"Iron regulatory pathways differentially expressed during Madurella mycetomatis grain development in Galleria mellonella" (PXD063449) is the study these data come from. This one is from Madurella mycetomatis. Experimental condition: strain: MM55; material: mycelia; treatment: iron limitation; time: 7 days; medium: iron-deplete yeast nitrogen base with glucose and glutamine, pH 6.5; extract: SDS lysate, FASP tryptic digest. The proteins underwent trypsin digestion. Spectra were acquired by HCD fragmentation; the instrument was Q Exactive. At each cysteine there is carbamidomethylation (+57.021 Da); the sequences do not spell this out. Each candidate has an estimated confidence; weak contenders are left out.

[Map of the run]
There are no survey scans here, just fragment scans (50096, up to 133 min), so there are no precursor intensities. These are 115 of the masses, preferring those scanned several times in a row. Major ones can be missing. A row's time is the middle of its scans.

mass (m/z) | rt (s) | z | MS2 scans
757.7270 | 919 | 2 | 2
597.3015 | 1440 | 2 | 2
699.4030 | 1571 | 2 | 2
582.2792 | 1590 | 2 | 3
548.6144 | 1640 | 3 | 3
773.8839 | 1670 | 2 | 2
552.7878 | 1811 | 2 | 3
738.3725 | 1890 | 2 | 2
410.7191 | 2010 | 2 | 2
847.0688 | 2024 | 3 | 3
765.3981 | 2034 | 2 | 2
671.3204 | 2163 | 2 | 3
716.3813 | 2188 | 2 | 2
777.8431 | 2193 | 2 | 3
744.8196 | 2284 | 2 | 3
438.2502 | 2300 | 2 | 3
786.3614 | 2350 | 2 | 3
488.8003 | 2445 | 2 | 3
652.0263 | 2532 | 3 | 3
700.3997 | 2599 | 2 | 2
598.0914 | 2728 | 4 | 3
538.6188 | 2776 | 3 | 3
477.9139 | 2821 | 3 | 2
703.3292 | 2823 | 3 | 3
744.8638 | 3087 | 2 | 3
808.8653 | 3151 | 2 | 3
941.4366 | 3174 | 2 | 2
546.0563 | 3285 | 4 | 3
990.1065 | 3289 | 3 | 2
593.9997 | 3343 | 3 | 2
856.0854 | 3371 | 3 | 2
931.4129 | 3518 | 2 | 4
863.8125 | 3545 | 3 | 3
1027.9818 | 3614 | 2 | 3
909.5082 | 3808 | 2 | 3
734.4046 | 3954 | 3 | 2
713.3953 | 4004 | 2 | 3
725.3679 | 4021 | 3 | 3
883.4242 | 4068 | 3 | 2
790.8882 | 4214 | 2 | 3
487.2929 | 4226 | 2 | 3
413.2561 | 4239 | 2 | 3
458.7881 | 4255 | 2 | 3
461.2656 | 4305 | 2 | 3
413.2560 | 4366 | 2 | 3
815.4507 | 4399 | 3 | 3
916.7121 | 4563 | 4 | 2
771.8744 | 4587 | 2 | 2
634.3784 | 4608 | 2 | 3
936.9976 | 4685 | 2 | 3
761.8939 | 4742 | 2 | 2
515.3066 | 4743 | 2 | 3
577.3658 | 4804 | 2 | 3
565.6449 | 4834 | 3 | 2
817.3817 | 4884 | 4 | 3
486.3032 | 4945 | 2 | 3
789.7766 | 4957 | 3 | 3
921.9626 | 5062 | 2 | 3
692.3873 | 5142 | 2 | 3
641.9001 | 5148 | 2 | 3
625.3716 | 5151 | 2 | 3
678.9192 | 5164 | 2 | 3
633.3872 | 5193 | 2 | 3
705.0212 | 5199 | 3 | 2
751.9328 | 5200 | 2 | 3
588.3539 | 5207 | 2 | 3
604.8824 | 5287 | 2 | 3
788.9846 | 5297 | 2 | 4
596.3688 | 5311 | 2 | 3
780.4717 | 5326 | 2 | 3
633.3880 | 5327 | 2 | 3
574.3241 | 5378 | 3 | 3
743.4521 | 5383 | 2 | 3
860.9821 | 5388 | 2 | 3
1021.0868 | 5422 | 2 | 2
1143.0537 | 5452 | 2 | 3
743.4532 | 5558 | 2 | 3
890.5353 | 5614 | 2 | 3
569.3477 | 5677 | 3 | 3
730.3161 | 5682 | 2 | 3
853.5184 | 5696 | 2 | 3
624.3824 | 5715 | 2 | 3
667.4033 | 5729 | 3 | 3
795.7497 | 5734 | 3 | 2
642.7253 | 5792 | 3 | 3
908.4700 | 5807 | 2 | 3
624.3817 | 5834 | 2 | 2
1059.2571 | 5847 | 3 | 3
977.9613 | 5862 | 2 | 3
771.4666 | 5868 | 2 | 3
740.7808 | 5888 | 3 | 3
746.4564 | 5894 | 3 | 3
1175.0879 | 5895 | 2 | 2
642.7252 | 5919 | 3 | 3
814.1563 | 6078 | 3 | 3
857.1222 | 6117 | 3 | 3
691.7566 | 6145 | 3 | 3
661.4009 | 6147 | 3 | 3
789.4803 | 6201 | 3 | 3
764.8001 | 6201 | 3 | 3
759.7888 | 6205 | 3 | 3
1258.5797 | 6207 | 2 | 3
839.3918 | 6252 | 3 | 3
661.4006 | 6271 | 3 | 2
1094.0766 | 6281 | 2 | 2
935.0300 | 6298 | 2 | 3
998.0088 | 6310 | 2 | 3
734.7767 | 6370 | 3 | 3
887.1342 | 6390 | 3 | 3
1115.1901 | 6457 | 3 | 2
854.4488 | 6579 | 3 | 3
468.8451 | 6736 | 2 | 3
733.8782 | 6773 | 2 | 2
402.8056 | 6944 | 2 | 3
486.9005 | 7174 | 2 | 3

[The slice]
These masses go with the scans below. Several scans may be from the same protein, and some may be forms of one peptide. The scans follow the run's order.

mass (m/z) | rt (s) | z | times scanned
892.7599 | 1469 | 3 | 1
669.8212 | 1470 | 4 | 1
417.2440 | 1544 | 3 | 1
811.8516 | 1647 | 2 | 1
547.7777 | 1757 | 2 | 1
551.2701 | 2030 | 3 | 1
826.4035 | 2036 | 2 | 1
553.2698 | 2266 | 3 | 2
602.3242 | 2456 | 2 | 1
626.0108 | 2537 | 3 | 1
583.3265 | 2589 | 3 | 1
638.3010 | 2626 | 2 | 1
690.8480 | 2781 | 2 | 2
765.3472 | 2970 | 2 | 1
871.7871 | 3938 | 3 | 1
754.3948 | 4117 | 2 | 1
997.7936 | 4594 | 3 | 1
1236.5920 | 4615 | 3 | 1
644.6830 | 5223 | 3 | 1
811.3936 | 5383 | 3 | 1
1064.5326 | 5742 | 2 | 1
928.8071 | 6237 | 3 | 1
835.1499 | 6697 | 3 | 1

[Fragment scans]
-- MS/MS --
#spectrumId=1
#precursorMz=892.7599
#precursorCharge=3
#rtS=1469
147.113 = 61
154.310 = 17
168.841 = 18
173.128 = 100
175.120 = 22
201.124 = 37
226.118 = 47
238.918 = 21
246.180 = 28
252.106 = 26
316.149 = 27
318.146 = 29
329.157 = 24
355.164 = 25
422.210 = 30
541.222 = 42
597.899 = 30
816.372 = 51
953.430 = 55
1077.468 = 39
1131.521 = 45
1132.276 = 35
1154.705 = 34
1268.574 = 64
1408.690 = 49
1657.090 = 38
Best hit: SIDPTHNHASAHPQEADSTVSFTVK
Match confidence: fairly confident, 90%
Peak assignments:
- 147.11: y1+
- 173.13: a2+
- 201.12: b2+
- 226.12: int PQ
- 246.18: y2+
- 316.15: b3+
- 541.22: int PQEAD
- 1131.52: b11+
- 1268.57: b12+
- 1408.69: y13+

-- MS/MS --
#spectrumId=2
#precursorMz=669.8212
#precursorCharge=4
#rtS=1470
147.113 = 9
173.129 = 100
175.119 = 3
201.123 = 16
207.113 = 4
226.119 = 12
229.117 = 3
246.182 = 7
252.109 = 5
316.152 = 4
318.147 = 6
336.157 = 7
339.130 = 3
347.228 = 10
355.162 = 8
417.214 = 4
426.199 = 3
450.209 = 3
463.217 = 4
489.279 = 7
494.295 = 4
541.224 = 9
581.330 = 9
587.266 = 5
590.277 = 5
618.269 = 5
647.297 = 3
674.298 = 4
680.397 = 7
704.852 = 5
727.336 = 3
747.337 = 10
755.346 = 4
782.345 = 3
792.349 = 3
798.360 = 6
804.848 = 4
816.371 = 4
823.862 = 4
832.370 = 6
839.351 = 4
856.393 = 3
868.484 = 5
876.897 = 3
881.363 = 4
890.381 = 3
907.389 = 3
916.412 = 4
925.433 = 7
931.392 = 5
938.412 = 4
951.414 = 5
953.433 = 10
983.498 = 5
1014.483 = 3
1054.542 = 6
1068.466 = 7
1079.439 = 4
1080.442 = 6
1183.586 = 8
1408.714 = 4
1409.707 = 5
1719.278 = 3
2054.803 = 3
The same neutral mass as scan 1, at another charge and at about the same time. Recurring here: scan 1's b2+, b3+, y1+, y2+ and y13+.
Best hit: SIDPTHNHASAHPQEADSTVSFTVK
Match confidence: confident, 99%
Peak assignments:
- 147.11: y1+
- 173.13: a2+
- 201.12: b2+
- 226.12: int PQ
- 229.12: int ID
- 246.18: y2+
- 252.11: int HN
- 316.15: b3+
- 318.15: int SFT-H2O
- 336.16: int SFT
- 347.23: y3+
- 355.16: int PQE
- 426.20: int PQEA
- 450.21: int PTHN
- 494.30: y4+
- 541.22: int PQEAD
- 581.33: y5+
- 587.27: int PTHNH
- 680.40: y6+
- 704.85: y13++
- 747.34: b14++
- 868.48: y8+
- 983.50: y9+
- 1054.54: y10+
- 1183.59: y11+
- 1408.71: y13+
- 1409.71: y13+ 13C

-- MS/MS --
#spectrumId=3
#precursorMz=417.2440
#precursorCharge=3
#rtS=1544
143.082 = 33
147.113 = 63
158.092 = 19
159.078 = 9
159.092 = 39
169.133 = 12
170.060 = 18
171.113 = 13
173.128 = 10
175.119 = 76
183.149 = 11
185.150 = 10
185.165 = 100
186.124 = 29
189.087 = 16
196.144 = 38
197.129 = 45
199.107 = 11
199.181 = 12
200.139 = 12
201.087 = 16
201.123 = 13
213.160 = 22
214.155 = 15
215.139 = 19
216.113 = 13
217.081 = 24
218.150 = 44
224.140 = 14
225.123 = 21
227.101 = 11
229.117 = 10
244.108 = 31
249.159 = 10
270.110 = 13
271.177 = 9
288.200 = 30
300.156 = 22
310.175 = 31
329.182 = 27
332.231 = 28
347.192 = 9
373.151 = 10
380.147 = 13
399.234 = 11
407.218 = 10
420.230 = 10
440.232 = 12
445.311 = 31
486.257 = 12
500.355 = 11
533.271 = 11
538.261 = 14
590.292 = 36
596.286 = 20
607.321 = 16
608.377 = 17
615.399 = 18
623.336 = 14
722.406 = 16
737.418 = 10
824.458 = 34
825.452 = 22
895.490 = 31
Best hit: LVAAASEYLGKK
Match confidence: confident, 99%
Peak assignments:
- 147.11: y1+
- 185.17: a2+
- 213.16: b2+
- 332.23: y3+
- 380.15: int SEY
- 445.31: y4+
- 608.38: y5+
- 737.42: y6+
- 824.46: y7+
- 895.49: y8+

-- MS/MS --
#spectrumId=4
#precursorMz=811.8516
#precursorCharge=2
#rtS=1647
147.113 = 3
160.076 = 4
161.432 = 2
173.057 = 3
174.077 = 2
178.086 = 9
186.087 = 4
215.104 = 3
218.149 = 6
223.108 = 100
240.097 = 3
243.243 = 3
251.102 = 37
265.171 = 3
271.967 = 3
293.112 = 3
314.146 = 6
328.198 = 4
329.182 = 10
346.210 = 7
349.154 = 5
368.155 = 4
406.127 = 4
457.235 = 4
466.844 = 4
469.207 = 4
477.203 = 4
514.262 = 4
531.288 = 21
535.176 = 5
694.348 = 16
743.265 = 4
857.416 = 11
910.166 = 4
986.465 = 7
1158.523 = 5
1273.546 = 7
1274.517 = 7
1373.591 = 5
Best hit: SYVDGDEYYGQQAK
Match confidence: confident, 99%
Peak assignments:
- 147.11: y1+
- 173.06: int DG
- 186.09: int GQ
- 215.10: int VD
- 218.15: y2+
- 223.11: a2+
- 251.10: b2+
- 293.11: int EY
- 314.15: int GQQ
- 328.20: y3-H2O+
- 329.18: y3-NH3+
- 346.21: y3+
- 349.15: int YGQ
- 457.24: y4-NH3+
- 514.26: y5-NH3+
- 531.29: y5+
- 694.35: y6+
- 857.42: y7+
- 986.47: y8+
- 1158.52: y10+
- 1273.55: y11+

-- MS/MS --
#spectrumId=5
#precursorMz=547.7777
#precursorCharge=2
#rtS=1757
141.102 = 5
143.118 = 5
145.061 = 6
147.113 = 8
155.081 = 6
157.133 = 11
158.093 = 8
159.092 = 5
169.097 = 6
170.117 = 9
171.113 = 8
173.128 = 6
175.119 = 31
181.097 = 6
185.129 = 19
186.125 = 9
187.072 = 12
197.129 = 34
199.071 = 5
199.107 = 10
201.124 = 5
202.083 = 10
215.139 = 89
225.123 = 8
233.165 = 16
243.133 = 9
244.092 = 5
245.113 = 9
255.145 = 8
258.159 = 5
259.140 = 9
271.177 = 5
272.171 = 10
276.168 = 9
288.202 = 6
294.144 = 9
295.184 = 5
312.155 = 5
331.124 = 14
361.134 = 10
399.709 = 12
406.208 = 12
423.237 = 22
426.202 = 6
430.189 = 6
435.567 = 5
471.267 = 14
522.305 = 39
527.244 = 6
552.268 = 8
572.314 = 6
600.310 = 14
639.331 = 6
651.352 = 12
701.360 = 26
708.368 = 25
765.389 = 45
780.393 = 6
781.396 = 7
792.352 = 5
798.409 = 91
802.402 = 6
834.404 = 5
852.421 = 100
Best hit: EISGGEVFTR
Match confidence: confident, 99%
Peak assignments:
- 145.06: int SG
- 158.09: y1-NH3+
- 173.13: int IS-CO
- 175.12: y1+
- 187.07: int GE
- 201.12: int IS
- 202.08: int SGG
- 215.14: a2+
- 225.12: b2-H2O+
- 243.13: b2+
- 244.09: int GGE
- 258.16: y2-H2O+
- 259.14: y2-NH3+
- 276.17: y2+
- 312.16: b3-H2O+
- 331.12: int SGGE
- 406.21: y3-NH3+
- 423.24: y3+
- 426.20: b5-H2O+
- 522.31: y4+
- 651.35: y5+
- 708.37: y6+
- 765.39: y7+
- 834.40: y8-H2O+
- 852.42: y8+

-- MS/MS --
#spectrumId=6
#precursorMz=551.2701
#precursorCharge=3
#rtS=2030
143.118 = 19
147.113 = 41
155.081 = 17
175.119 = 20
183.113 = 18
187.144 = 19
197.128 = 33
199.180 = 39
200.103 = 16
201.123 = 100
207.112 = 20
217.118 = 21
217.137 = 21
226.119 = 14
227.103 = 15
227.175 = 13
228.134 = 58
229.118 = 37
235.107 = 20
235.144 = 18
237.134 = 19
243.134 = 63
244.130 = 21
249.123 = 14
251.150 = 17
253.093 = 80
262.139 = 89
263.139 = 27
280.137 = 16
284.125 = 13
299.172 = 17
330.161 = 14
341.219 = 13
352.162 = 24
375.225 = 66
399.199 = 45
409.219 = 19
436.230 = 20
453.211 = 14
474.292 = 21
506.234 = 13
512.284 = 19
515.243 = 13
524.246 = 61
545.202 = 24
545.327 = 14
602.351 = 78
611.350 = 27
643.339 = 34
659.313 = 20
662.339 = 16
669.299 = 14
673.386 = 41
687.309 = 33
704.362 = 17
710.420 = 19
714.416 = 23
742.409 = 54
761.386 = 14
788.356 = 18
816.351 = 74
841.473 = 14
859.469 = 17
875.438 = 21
Best hit: ATVHDYEYAGAVLDK
Match confidence: confident, 99%
Peak assignments:
- 147.11: y1+
- 155.08: b2-H2O+
- 200.10: int AGA
- 228.13: int GAV
- 244.13: y2-H2O+
- 262.14: y2+
- 299.17: int AGAV
- 341.22: int GAVL
- 352.16: int VHD
- 375.23: y3+
- 409.22: b4+
- 453.21: int TVHD
- 474.29: y4+
- 506.23: b5-H2O+
- 524.25: b5+
- 545.20: int HDYE
- 545.33: y5+
- 602.35: y6+
- 659.31: a6+
- 669.30: b6-H2O+
- 673.39: y7+
- 687.31: b6+
- 788.36: a7+
- 816.35: b7+

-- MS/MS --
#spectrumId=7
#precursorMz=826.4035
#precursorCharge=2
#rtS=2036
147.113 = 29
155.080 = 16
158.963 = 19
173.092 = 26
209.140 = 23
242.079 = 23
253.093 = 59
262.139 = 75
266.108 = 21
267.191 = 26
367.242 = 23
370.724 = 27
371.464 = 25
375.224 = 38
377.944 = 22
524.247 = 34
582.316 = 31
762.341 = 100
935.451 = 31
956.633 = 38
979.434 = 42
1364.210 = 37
Same neutral mass as scan 6, in a different charge state and at about the same time. Recurring here: scan 6's b5+, y1+, y2+ and y3+.
Best hit: ATVHDYEYAGAVLDK
Match confidence: fairly confident, 90%
Peak assignments:
- 147.11: y1+
- 155.08: b2-H2O+
- 173.09: b2+
- 262.14: y2+
- 375.22: y3+
- 524.25: b5+

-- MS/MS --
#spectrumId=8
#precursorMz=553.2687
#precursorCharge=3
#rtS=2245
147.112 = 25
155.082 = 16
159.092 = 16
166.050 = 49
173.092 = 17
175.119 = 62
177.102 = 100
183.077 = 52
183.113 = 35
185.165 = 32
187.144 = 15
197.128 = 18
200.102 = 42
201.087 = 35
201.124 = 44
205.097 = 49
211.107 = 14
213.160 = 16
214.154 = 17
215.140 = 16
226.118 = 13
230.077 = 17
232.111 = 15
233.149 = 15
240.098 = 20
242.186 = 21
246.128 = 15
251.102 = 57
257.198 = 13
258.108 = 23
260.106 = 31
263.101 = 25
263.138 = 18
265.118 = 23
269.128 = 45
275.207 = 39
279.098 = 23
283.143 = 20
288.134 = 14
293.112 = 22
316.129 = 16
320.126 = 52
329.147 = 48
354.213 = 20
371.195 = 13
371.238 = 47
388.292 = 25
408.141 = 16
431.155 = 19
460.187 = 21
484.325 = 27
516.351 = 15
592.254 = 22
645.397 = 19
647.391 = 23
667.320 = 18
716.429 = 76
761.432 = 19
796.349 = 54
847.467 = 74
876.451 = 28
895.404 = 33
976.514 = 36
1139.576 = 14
Best hit: AQGFDYEMAEQLKK
Match confidence: confident, 99%
Peak assignments:
- 147.11: y1+
- 183.08: b2-NH3+
- 200.10: b2+
- 240.10: b3-NH3+
- 257.20: y2-H2O+
- 275.21: y2+
- 320.13: int GFD
- 329.15: int AEQ
- 371.20: int EQL
- 388.29: y3+
- 408.14: int DYE
- 460.19: int MAEQ
- 516.35: y4+
- 645.40: y5+
- 716.43: y6+
- 847.47: y7+
- 976.51: y8+
- 1139.58: y9+
Looks chimeric with: EVDNYLPVR (2+, m/z 552.79): y1+ 175.12, y3+ 371.24, y4+ 484.33, y5+ 647.39, y6+ 761.43, y7+ 876.45

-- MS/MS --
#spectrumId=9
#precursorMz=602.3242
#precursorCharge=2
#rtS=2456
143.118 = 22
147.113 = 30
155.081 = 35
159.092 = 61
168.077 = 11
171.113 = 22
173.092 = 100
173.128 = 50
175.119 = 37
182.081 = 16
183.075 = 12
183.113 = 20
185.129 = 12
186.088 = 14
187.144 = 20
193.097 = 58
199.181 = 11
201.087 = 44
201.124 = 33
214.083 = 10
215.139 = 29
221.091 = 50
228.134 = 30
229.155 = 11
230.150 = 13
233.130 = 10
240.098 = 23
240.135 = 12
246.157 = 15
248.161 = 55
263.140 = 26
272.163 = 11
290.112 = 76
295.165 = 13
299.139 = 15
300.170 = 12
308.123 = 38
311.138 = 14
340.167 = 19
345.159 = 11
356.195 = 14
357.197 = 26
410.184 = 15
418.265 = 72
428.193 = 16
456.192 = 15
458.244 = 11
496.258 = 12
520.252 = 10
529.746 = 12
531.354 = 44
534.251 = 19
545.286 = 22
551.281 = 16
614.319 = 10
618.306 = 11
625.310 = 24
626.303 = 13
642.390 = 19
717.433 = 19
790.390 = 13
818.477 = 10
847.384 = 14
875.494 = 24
Best hit: AEQGTWLGITK
Match confidence: confident, 98%
Peak assignments:
- 147.11: y1+
- 159.09: immonium W
- 173.09: a2+
- 183.08: b2-H2O+
- 201.09: b2+
- 230.15: y2-H2O+
- 248.16: y2+
- 272.16: int GIT
- 311.14: b3-H2O+
- 418.27: y4+
- 458.24: int GTWL
- 531.35: y5+
- 717.43: y6+
- 818.48: y7+
- 875.49: y8+

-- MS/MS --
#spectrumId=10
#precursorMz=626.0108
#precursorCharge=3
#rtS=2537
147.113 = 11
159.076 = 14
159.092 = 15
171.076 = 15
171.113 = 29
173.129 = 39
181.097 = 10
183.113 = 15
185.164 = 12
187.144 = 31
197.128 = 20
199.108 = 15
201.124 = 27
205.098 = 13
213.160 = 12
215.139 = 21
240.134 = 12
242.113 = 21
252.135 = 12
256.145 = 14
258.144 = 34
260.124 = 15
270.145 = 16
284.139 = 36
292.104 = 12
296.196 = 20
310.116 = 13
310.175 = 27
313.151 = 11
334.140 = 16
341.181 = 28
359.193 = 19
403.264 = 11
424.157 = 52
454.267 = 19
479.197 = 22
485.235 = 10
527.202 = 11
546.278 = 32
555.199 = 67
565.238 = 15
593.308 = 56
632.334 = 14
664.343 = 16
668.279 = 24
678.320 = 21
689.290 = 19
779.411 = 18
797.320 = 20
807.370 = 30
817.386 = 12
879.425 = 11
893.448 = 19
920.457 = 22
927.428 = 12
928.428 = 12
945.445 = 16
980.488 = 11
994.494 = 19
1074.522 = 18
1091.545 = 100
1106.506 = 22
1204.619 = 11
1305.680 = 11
Best hit: VTSAVITIPTNFNDKQK
Match confidence: confident, 99%
Peak assignments:
- 147.11: y1+
- 173.13: a2+
- 183.11: b2-H2O+
- 201.12: b2+
- 242.11: int TSA-H2O
- 258.14: y2-NH3+
- 260.12: int TSA
- 270.15: b3-H2O+
- 313.15: int PTN
- 341.18: b4-H2O+
- 359.19: b4+
- 403.26: y3+
- 546.28: y9++
- 632.33: y5+
- 689.29: int PTNFND
- 779.41: y6+
- 893.45: y7+
- 994.49: y8+
- 1074.52: y9-NH3+
- 1091.55: y9+
- 1204.62: y10+
- 1305.68: y11+

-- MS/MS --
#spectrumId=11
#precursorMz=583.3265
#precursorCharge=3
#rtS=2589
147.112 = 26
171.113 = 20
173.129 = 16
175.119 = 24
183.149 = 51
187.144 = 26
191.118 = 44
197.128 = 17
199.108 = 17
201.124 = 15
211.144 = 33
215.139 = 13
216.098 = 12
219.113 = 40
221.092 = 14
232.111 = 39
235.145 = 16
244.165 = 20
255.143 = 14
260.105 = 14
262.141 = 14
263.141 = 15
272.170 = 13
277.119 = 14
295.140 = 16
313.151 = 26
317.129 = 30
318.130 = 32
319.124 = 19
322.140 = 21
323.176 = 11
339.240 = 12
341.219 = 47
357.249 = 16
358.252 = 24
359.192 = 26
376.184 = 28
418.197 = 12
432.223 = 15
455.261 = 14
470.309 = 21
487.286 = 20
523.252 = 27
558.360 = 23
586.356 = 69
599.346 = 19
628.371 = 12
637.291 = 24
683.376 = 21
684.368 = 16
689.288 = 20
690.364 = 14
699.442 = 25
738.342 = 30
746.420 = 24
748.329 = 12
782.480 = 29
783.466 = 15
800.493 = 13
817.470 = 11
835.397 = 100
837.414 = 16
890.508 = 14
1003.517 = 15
Best hit: KVTSAVITIPTNFNDK
Match confidence: confident, 99%
Peak assignments:
- 147.11: y1+
- 211.14: b2-NH3+
- 235.15: b5-H2O++
- 262.14: y2+
- 295.14: int PTN-H2O
- 313.15: int PTN
- 341.22: b7-H2O++
- 359.19: int VTSA
- 376.18: y3+
- 418.20: y7++
- 487.29: b5+
- 523.25: y4+
- 558.36: a6+
- 586.36: b6+
- 637.29: y5+
- 689.29: int PTNFND
- 699.44: b7+
- 738.34: y6+
- 782.48: b8-H2O+
- 783.47: b8-NH3+
- 800.49: b8+
- 835.40: y7+

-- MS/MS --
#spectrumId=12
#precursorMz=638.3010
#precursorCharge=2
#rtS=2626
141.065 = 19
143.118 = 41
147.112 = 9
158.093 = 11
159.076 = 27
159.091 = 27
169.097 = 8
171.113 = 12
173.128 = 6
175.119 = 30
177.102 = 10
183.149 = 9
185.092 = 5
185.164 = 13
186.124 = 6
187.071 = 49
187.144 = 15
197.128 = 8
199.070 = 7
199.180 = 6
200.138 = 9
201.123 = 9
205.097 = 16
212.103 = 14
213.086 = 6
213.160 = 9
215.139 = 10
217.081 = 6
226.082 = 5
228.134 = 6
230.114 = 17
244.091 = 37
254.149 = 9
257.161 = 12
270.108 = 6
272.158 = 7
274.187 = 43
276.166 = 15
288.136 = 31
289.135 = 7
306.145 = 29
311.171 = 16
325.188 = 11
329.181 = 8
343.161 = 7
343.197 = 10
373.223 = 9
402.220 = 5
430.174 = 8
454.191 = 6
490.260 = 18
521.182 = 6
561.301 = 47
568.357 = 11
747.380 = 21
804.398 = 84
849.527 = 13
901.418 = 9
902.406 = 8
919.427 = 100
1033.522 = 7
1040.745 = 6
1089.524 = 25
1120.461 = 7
Best hit: GEGIDGWASEVR
Match confidence: confident, 99%
Peak assignments:
- 143.12: int GI-CO
- 158.09: y1-NH3+
- 159.08: a2+
- 159.09: immonium W
- 171.11: int GI
- 175.12: y1+
- 187.07: b2+
- 199.07: int SE-H2O
- 217.08: int SE
- 226.08: b3-H2O+
- 244.09: b3+
- 257.16: y2-NH3+
- 274.19: y2+
- 343.16: int GIDG
- 430.17: int DGWA
- 454.19: b5-H2O+
- 490.26: y4+
- 561.30: y5+
- 747.38: y6+
- 804.40: y7+
- 901.42: y8-H2O+
- 902.41: y8-NH3+
- 919.43: y8+
- 1089.52: y10+

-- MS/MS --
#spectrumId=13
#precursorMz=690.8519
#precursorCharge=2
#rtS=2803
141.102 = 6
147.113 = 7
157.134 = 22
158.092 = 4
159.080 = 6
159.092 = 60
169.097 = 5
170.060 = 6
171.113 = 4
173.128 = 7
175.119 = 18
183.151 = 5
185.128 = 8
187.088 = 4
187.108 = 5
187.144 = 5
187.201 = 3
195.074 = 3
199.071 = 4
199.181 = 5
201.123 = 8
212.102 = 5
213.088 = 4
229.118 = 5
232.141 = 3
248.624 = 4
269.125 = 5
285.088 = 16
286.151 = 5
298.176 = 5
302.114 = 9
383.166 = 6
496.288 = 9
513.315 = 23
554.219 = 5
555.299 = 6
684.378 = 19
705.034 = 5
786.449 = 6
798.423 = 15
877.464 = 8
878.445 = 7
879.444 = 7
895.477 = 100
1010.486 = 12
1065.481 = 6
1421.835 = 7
Best hit: ALWDPNGNPIQR
Match confidence: confident, 99%
Peak assignments:
- 157.13: a2+
- 158.09: y1-NH3+
- 159.09: immonium W
- 175.12: y1+
- 185.13: b2+
- 212.10: int PN
- 213.09: int DP
- 269.13: int PNG
- 286.15: y2-NH3+
- 302.11: int WD
- 383.17: int PNGN
- 496.29: y4-NH3+
- 513.32: y4+
- 684.38: y6+
- 798.42: y7+
- 878.45: y8-NH3+
- 879.44: y8-NH3+ 13C
- 895.48: y8+

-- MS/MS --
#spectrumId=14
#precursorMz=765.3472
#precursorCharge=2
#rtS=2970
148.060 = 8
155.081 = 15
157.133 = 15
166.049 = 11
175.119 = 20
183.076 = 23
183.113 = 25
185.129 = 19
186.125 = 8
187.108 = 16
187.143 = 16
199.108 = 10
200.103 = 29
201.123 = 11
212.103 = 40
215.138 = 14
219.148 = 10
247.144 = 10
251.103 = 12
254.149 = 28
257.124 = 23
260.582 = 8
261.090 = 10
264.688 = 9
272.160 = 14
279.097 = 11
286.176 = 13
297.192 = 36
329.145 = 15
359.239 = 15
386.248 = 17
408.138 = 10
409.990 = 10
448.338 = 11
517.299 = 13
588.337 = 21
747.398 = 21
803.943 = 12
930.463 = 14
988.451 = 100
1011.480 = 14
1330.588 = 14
Against scan 8, this peptide measures about 128.10 Da lighter. The peaks in common include scan 8's b2+. Moved by the same mass: that scan's y5+ to 517.30 (y4+ here), y6+ to 588.34 (y5+ here), y9+ to 1011.48 (y8+ here).
Best hit: AQGFDYEMAEQLK
Match confidence: leaning, 75%
Peak assignments:
- 183.08: b2-NH3+
- 200.10: b2+
- 257.12: b3+
- 517.30: y4+
- 588.34: y5+
- 1011.48: y8+
- 1330.59: y11+

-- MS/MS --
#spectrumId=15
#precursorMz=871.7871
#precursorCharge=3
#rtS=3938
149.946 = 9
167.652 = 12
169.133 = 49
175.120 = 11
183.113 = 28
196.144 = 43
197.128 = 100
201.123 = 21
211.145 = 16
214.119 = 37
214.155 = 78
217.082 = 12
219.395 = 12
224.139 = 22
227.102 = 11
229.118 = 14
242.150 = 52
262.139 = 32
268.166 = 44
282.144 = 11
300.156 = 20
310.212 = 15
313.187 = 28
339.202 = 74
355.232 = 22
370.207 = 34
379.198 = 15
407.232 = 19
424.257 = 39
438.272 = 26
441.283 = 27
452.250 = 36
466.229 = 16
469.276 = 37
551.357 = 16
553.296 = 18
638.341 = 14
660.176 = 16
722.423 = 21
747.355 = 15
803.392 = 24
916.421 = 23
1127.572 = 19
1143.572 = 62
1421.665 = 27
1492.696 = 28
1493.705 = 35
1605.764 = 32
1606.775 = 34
Best hit: QLISEPVAAVLAYDARPEAEVEDK
Match confidence: fairly confident, 90%
Peak assignments:
- 214.16: a2+
- 224.14: b2-H2O+
- 242.15: b2+
- 262.14: y2+
- 268.17: int PVA
- 282.14: int AEV-H2O
- 300.16: int AEV
- 339.20: int PVAA
- 355.23: b3+
- 424.26: b4-H2O+
- 438.27: int PVAAV
- 551.36: int PVAAVL
- 553.30: b5-H2O+
- 803.39: y14++
- 916.42: y8+
- 1143.57: y10+
- 1421.67: y12+
- 1492.70: y13+
- 1493.71: y13+ 13C
- 1605.76: y14+
- 1606.78: y14+ 13C

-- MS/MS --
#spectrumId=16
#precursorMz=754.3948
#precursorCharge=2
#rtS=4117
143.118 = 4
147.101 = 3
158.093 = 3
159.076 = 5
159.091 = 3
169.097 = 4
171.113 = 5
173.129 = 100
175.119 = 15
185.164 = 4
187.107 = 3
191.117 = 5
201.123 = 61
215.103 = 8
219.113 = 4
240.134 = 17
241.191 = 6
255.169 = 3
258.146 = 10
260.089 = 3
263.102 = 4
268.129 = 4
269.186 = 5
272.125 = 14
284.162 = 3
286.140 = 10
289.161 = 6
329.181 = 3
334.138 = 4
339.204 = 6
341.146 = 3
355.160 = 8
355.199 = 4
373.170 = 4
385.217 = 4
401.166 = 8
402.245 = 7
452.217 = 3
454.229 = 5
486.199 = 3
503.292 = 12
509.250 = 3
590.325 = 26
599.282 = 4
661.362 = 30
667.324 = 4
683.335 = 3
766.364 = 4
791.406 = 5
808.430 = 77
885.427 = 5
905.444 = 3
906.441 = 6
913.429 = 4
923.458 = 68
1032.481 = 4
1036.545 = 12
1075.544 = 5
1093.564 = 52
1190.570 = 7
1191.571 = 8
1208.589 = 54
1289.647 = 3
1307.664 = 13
Best hit: SLVDGLDFASTINR
Match confidence: fairly confident, 90%
Peak assignments:
- 143.12: int GL-CO
- 158.09: y1-NH3+
- 159.08: int AS
- 171.11: int GL
- 173.13: a2+
- 175.12: y1+
- 187.11: int VD-CO
- 191.12: int FA-CO
- 201.12: b2+
- 215.10: int VD
- 219.11: int FA
- 263.10: int DF
- 272.13: int VDG
- 286.14: int DGL
- 289.16: y2+
- 329.18: int TIN
- 334.14: int DFA
- 385.22: y3-NH3+
- 401.17: int DGLD
- 402.25: y3+
- 454.23: b5-H2O+
- 503.29: y4+
- 590.33: y5+
- 661.36: y6+
- 791.41: y7-NH3+
- 808.43: y7+
- 905.44: y8-H2O+
- 923.46: y8+
- 1036.55: y9+
- 1075.54: y10-H2O+
- 1093.56: y10+
- 1190.57: y11-H2O+
- 1191.57: y11-NH3+
- 1208.59: y11+
- 1289.65: y12-H2O+
- 1307.66: y12+

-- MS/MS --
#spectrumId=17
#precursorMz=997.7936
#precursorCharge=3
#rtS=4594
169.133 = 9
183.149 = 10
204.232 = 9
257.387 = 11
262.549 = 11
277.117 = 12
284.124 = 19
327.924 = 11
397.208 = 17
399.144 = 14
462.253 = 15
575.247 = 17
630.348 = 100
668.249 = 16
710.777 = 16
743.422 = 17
Best hit: DAGACESACAELNALEGGSGSAVALPADLSK
Match confidence: tentative, 60%
Peak assignments:
- 284.12: int PAD
- 397.21: int LPAD
- 462.25: y4+
- 630.35: y6+
- 743.42: y7+

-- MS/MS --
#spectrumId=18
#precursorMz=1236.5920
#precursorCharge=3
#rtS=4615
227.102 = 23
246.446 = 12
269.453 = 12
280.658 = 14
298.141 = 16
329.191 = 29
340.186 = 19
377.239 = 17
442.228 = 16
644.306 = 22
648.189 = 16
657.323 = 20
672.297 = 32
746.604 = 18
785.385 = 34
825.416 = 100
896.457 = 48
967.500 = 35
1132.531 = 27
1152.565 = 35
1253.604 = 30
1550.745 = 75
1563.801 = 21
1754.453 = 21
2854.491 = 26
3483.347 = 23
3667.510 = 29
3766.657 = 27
Best hit: SPVCEVLPYSPESPELMELPAETGQAAPAAAGEGPR
Match confidence: fairly confident, 90%
Peak assignments:
- 227.10: int PE
- 329.19: y3+
- 340.19: int PEL
- 644.31: a6+
- 657.32: y7+
- 672.30: b6+
- 785.39: b7+
- 825.42: y9+
- 896.46: y10+
- 967.50: y11+
- 1132.53: b10+
- 1152.57: y13+
- 1253.60: y14+
- 1550.75: y17+

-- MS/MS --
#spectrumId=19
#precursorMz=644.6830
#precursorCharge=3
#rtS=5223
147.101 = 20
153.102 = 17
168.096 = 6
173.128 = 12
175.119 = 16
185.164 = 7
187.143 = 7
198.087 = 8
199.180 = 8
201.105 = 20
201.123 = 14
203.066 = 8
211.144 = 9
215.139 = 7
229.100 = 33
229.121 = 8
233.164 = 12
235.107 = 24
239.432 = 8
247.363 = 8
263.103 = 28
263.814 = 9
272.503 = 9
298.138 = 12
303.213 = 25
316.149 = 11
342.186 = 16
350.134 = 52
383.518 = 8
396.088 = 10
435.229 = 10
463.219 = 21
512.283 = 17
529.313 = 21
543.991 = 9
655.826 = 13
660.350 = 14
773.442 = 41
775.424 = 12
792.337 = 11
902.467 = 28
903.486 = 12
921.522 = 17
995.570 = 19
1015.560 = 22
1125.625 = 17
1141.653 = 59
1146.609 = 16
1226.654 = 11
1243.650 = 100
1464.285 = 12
Best hit: ISDFLIPMLELMPEKR
Match confidence: confident, 99%
Peak assignments:
- 173.13: a2+
- 175.12: y1+
- 201.11: int PM-CO
- 201.12: b2+
- 203.07: int SD
- 211.14: int IP
- 229.10: int PM
- 235.11: int DF-CO
- 263.10: int DF
- 298.14: b3-H2O+
- 303.21: y2+
- 316.15: b3+
- 342.19: int IPM
- 350.13: int SDF
- 463.22: b4+
- 512.28: y4-NH3+
- 529.31: y4+
- 660.35: y5+
- 773.44: y6+
- 902.47: y7+
- 1015.56: y8+
- 1146.61: y9+
- 1243.65: y10+

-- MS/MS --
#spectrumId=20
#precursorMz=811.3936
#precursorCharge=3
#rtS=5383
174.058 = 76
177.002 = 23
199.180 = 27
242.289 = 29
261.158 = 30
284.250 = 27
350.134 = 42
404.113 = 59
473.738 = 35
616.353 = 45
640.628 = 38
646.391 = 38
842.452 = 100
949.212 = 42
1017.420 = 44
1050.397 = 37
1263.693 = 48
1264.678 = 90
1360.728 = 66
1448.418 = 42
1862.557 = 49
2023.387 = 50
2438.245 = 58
Best hit: (ac)-MDDFQAPAGPPPPQVPEGWVVR
Match confidence: fairly confident, 90%
Peak assignments:
- 174.06: b1+
- 404.11: b3+
- 616.35: y5+
- 842.45: y7+
- 1263.69: y11+
- 1360.73: y12+

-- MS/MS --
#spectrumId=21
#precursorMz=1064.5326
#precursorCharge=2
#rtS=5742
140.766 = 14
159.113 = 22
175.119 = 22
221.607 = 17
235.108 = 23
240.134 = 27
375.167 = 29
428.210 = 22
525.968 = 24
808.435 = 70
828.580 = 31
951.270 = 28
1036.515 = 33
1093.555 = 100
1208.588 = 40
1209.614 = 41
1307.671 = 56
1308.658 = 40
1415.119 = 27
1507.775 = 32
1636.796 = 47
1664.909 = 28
Relative to scan 16, this peptide measures about 620.28 Da heavier. Recurring here: scan 16's y1+, y7+, y10+, y11+ and y12+.
Best hit: ASFSVESLVDGLDFASTINR
Match confidence: fairly confident, 90%
Peak assignments:
- 175.12: y1+
- 235.11: int SF
- 375.17: b4-H2O+
- 808.44: y7+
- 1093.56: y10+
- 1208.59: y11+
- 1307.67: y12+
- 1507.78: y14+
- 1636.80: y15+

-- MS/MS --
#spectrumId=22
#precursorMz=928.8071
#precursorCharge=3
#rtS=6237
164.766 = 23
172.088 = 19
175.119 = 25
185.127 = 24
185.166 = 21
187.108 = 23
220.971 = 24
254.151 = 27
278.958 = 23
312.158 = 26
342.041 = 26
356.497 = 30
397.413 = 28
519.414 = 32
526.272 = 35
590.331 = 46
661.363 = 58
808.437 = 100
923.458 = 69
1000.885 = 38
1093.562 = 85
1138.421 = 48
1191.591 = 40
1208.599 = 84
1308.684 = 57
Relative to scan 21, the neutral mass is about 656.35 Da heavier. Recurring here: that scan's y1+, y7+, y10+ and y11+.
Best hit: ALSLGTNASFSVESLVDGLDFASTINR
Match confidence: fairly confident, 90%
Peak assignments:
- 175.12: y1+
- 185.13: b2+
- 187.11: int SV
- 254.15: b3-H2O+
- 590.33: y5+
- 661.36: y6+
- 808.44: y7+
- 923.46: y8+
- 1093.56: y10+
- 1191.59: y23-H2O++
- 1208.60: y11+

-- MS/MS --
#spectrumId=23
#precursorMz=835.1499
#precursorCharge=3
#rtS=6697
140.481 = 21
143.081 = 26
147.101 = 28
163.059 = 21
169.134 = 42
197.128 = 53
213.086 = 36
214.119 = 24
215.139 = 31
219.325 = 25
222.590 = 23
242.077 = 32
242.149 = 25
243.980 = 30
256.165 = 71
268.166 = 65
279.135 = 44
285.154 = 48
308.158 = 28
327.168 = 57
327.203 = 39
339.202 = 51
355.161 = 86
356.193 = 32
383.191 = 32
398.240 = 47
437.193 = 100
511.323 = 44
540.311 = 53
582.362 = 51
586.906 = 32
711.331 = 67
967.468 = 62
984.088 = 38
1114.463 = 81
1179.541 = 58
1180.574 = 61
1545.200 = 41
Best hit: AALIAAAAAADLEVLQLISEPVAAVL
Match confidence: doubtful, 30%
Peak assignments:
- 143.08: b2+
- 256.17: b3+
- 511.32: b6+
- 582.36: b7+

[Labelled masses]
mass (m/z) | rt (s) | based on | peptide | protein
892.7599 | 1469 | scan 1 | SIDPTHNHASAHPQEADSTVSFTVK | Ribosome-associated complex subunit SSZ1 (A0A175W4I8)
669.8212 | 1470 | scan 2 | SIDPTHNHASAHPQEADSTVSFTVK | Ribosome-associated complex subunit SSZ1 (A0A175W4I8)
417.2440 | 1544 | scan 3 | LVAAASEYLGKK | Ribosome-associated complex subunit SSZ1 (A0A175W4I8)
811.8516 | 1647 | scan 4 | SYVDGDEYYGQQAK | Ribosome-associated complex subunit SSZ1 (A0A175W4I8)
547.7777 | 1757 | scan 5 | EISGGEVFTR | Actin-like protein ARP9 (A0A175W9N3)
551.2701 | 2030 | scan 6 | ATVHDYEYAGAVLDK | Ribosome-associated complex subunit SSZ1 (A0A175W4I8)
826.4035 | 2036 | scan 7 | ATVHDYEYAGAVLDK | Ribosome-associated complex subunit SSZ1 (A0A175W4I8)
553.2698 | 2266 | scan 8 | AQGFDYEMAEQLKK | Actin-like protein ARP9 (A0A175W9N3)
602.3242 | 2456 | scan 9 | AEQGTWLGITK | Transport and Golgi organization protein 2 (A0A175W2Y9)
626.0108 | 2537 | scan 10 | VTSAVITIPTNFNDKQK | Ribosome-associated complex subunit SSZ1 (A0A175W4I8)
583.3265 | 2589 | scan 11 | KVTSAVITIPTNFNDK | Ribosome-associated complex subunit SSZ1 (A0A175W4I8)
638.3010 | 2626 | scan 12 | GEGIDGWASEVR | non-specific serine/threonine protein kinase (A0A175VNI1)
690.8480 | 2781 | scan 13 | ALWDPNGNPIQR | Transport and Golgi organization protein 2 (A0A175W2Y9)
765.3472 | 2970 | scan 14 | AQGFDYEMAEQLK (uncertain) | Actin-like protein ARP9 (A0A175W9N3), if the peptide is right
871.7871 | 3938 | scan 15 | QLISEPVAAVLAYDARPEAEVEDK | Ribosome-associated complex subunit SSZ1 (A0A175W4I8)
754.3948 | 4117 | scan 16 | SLVDGLDFASTINR | Ribosome-associated complex subunit SSZ1 (A0A175W4I8)
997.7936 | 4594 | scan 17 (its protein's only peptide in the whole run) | DAGACESACAELNALEGGSGSAVALPADLSK (uncertain) | Rhamnolipids biosynthesis 3-oxoacyl-[acyl-carrier-protein] reductase (A0A175VRQ2), if the peptide is right (rests on one peptide)
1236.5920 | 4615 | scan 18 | SPVCEVLPYSPESPELMELPAETGQAAPAAAGEGPR | Actin-like protein ARP9 (A0A175W9N3)
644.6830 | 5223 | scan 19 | ISDFLIPMLELMPEKR | non-specific serine/threonine protein kinase (A0A175VNI1)
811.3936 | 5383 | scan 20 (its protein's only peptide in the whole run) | (ac)-MDDFQAPAGPPPPQVPEGWVVR | WW domain-containing protein WWM1 (A0A175WCG5) (rests on one peptide)
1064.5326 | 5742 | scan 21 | ASFSVESLVDGLDFASTINR | Ribosome-associated complex subunit SSZ1 (A0A175W4I8)
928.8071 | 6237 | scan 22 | ALSLGTNASFSVESLVDGLDFASTINR | Ribosome-associated complex subunit SSZ1 (A0A175W4I8)
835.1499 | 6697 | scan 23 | AALIAAAAAADLEVLQLISEPVAAVL (only a guess) | Ribosome-associated complex subunit SSZ1 (A0A175W4I8), if the peptide is right

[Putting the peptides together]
- Scans 1, 2, 3, 4, 6, 7, 10, 11, 15, 16, 21 and 22: 10 peptides of Ribosome-associated complex subunit SSZ1 (MMYC01_204922, A0A175W4I8). These scans cover residues 55-68, 92-116, 141-169, 185-208, 236-250 and 290-316 of its 580 residues. Scan 23 may belong here too.
- Scans 5, 8 and 18: 3 peptides of Actin-like protein ARP9 (MMYC01_203571, A0A175W9N3). These scans cover residues 201-210 and 218-267 of its 676 residues. Scan 14 may belong here too.
- Scans 9 and 13: 2 peptides of Transport and Golgi organization protein 2 (MMYC01_204790, A0A175W2Y9). These scans cover residues 74-84 and 344-355 of its 381 residues.
- Scans 12 and 19: 2 peptides of non-specific serine/threonine protein kinase (MMYC01_210264, A0A175VNI1). These scans cover residues 514-529 and 561-572 of its 574 residues.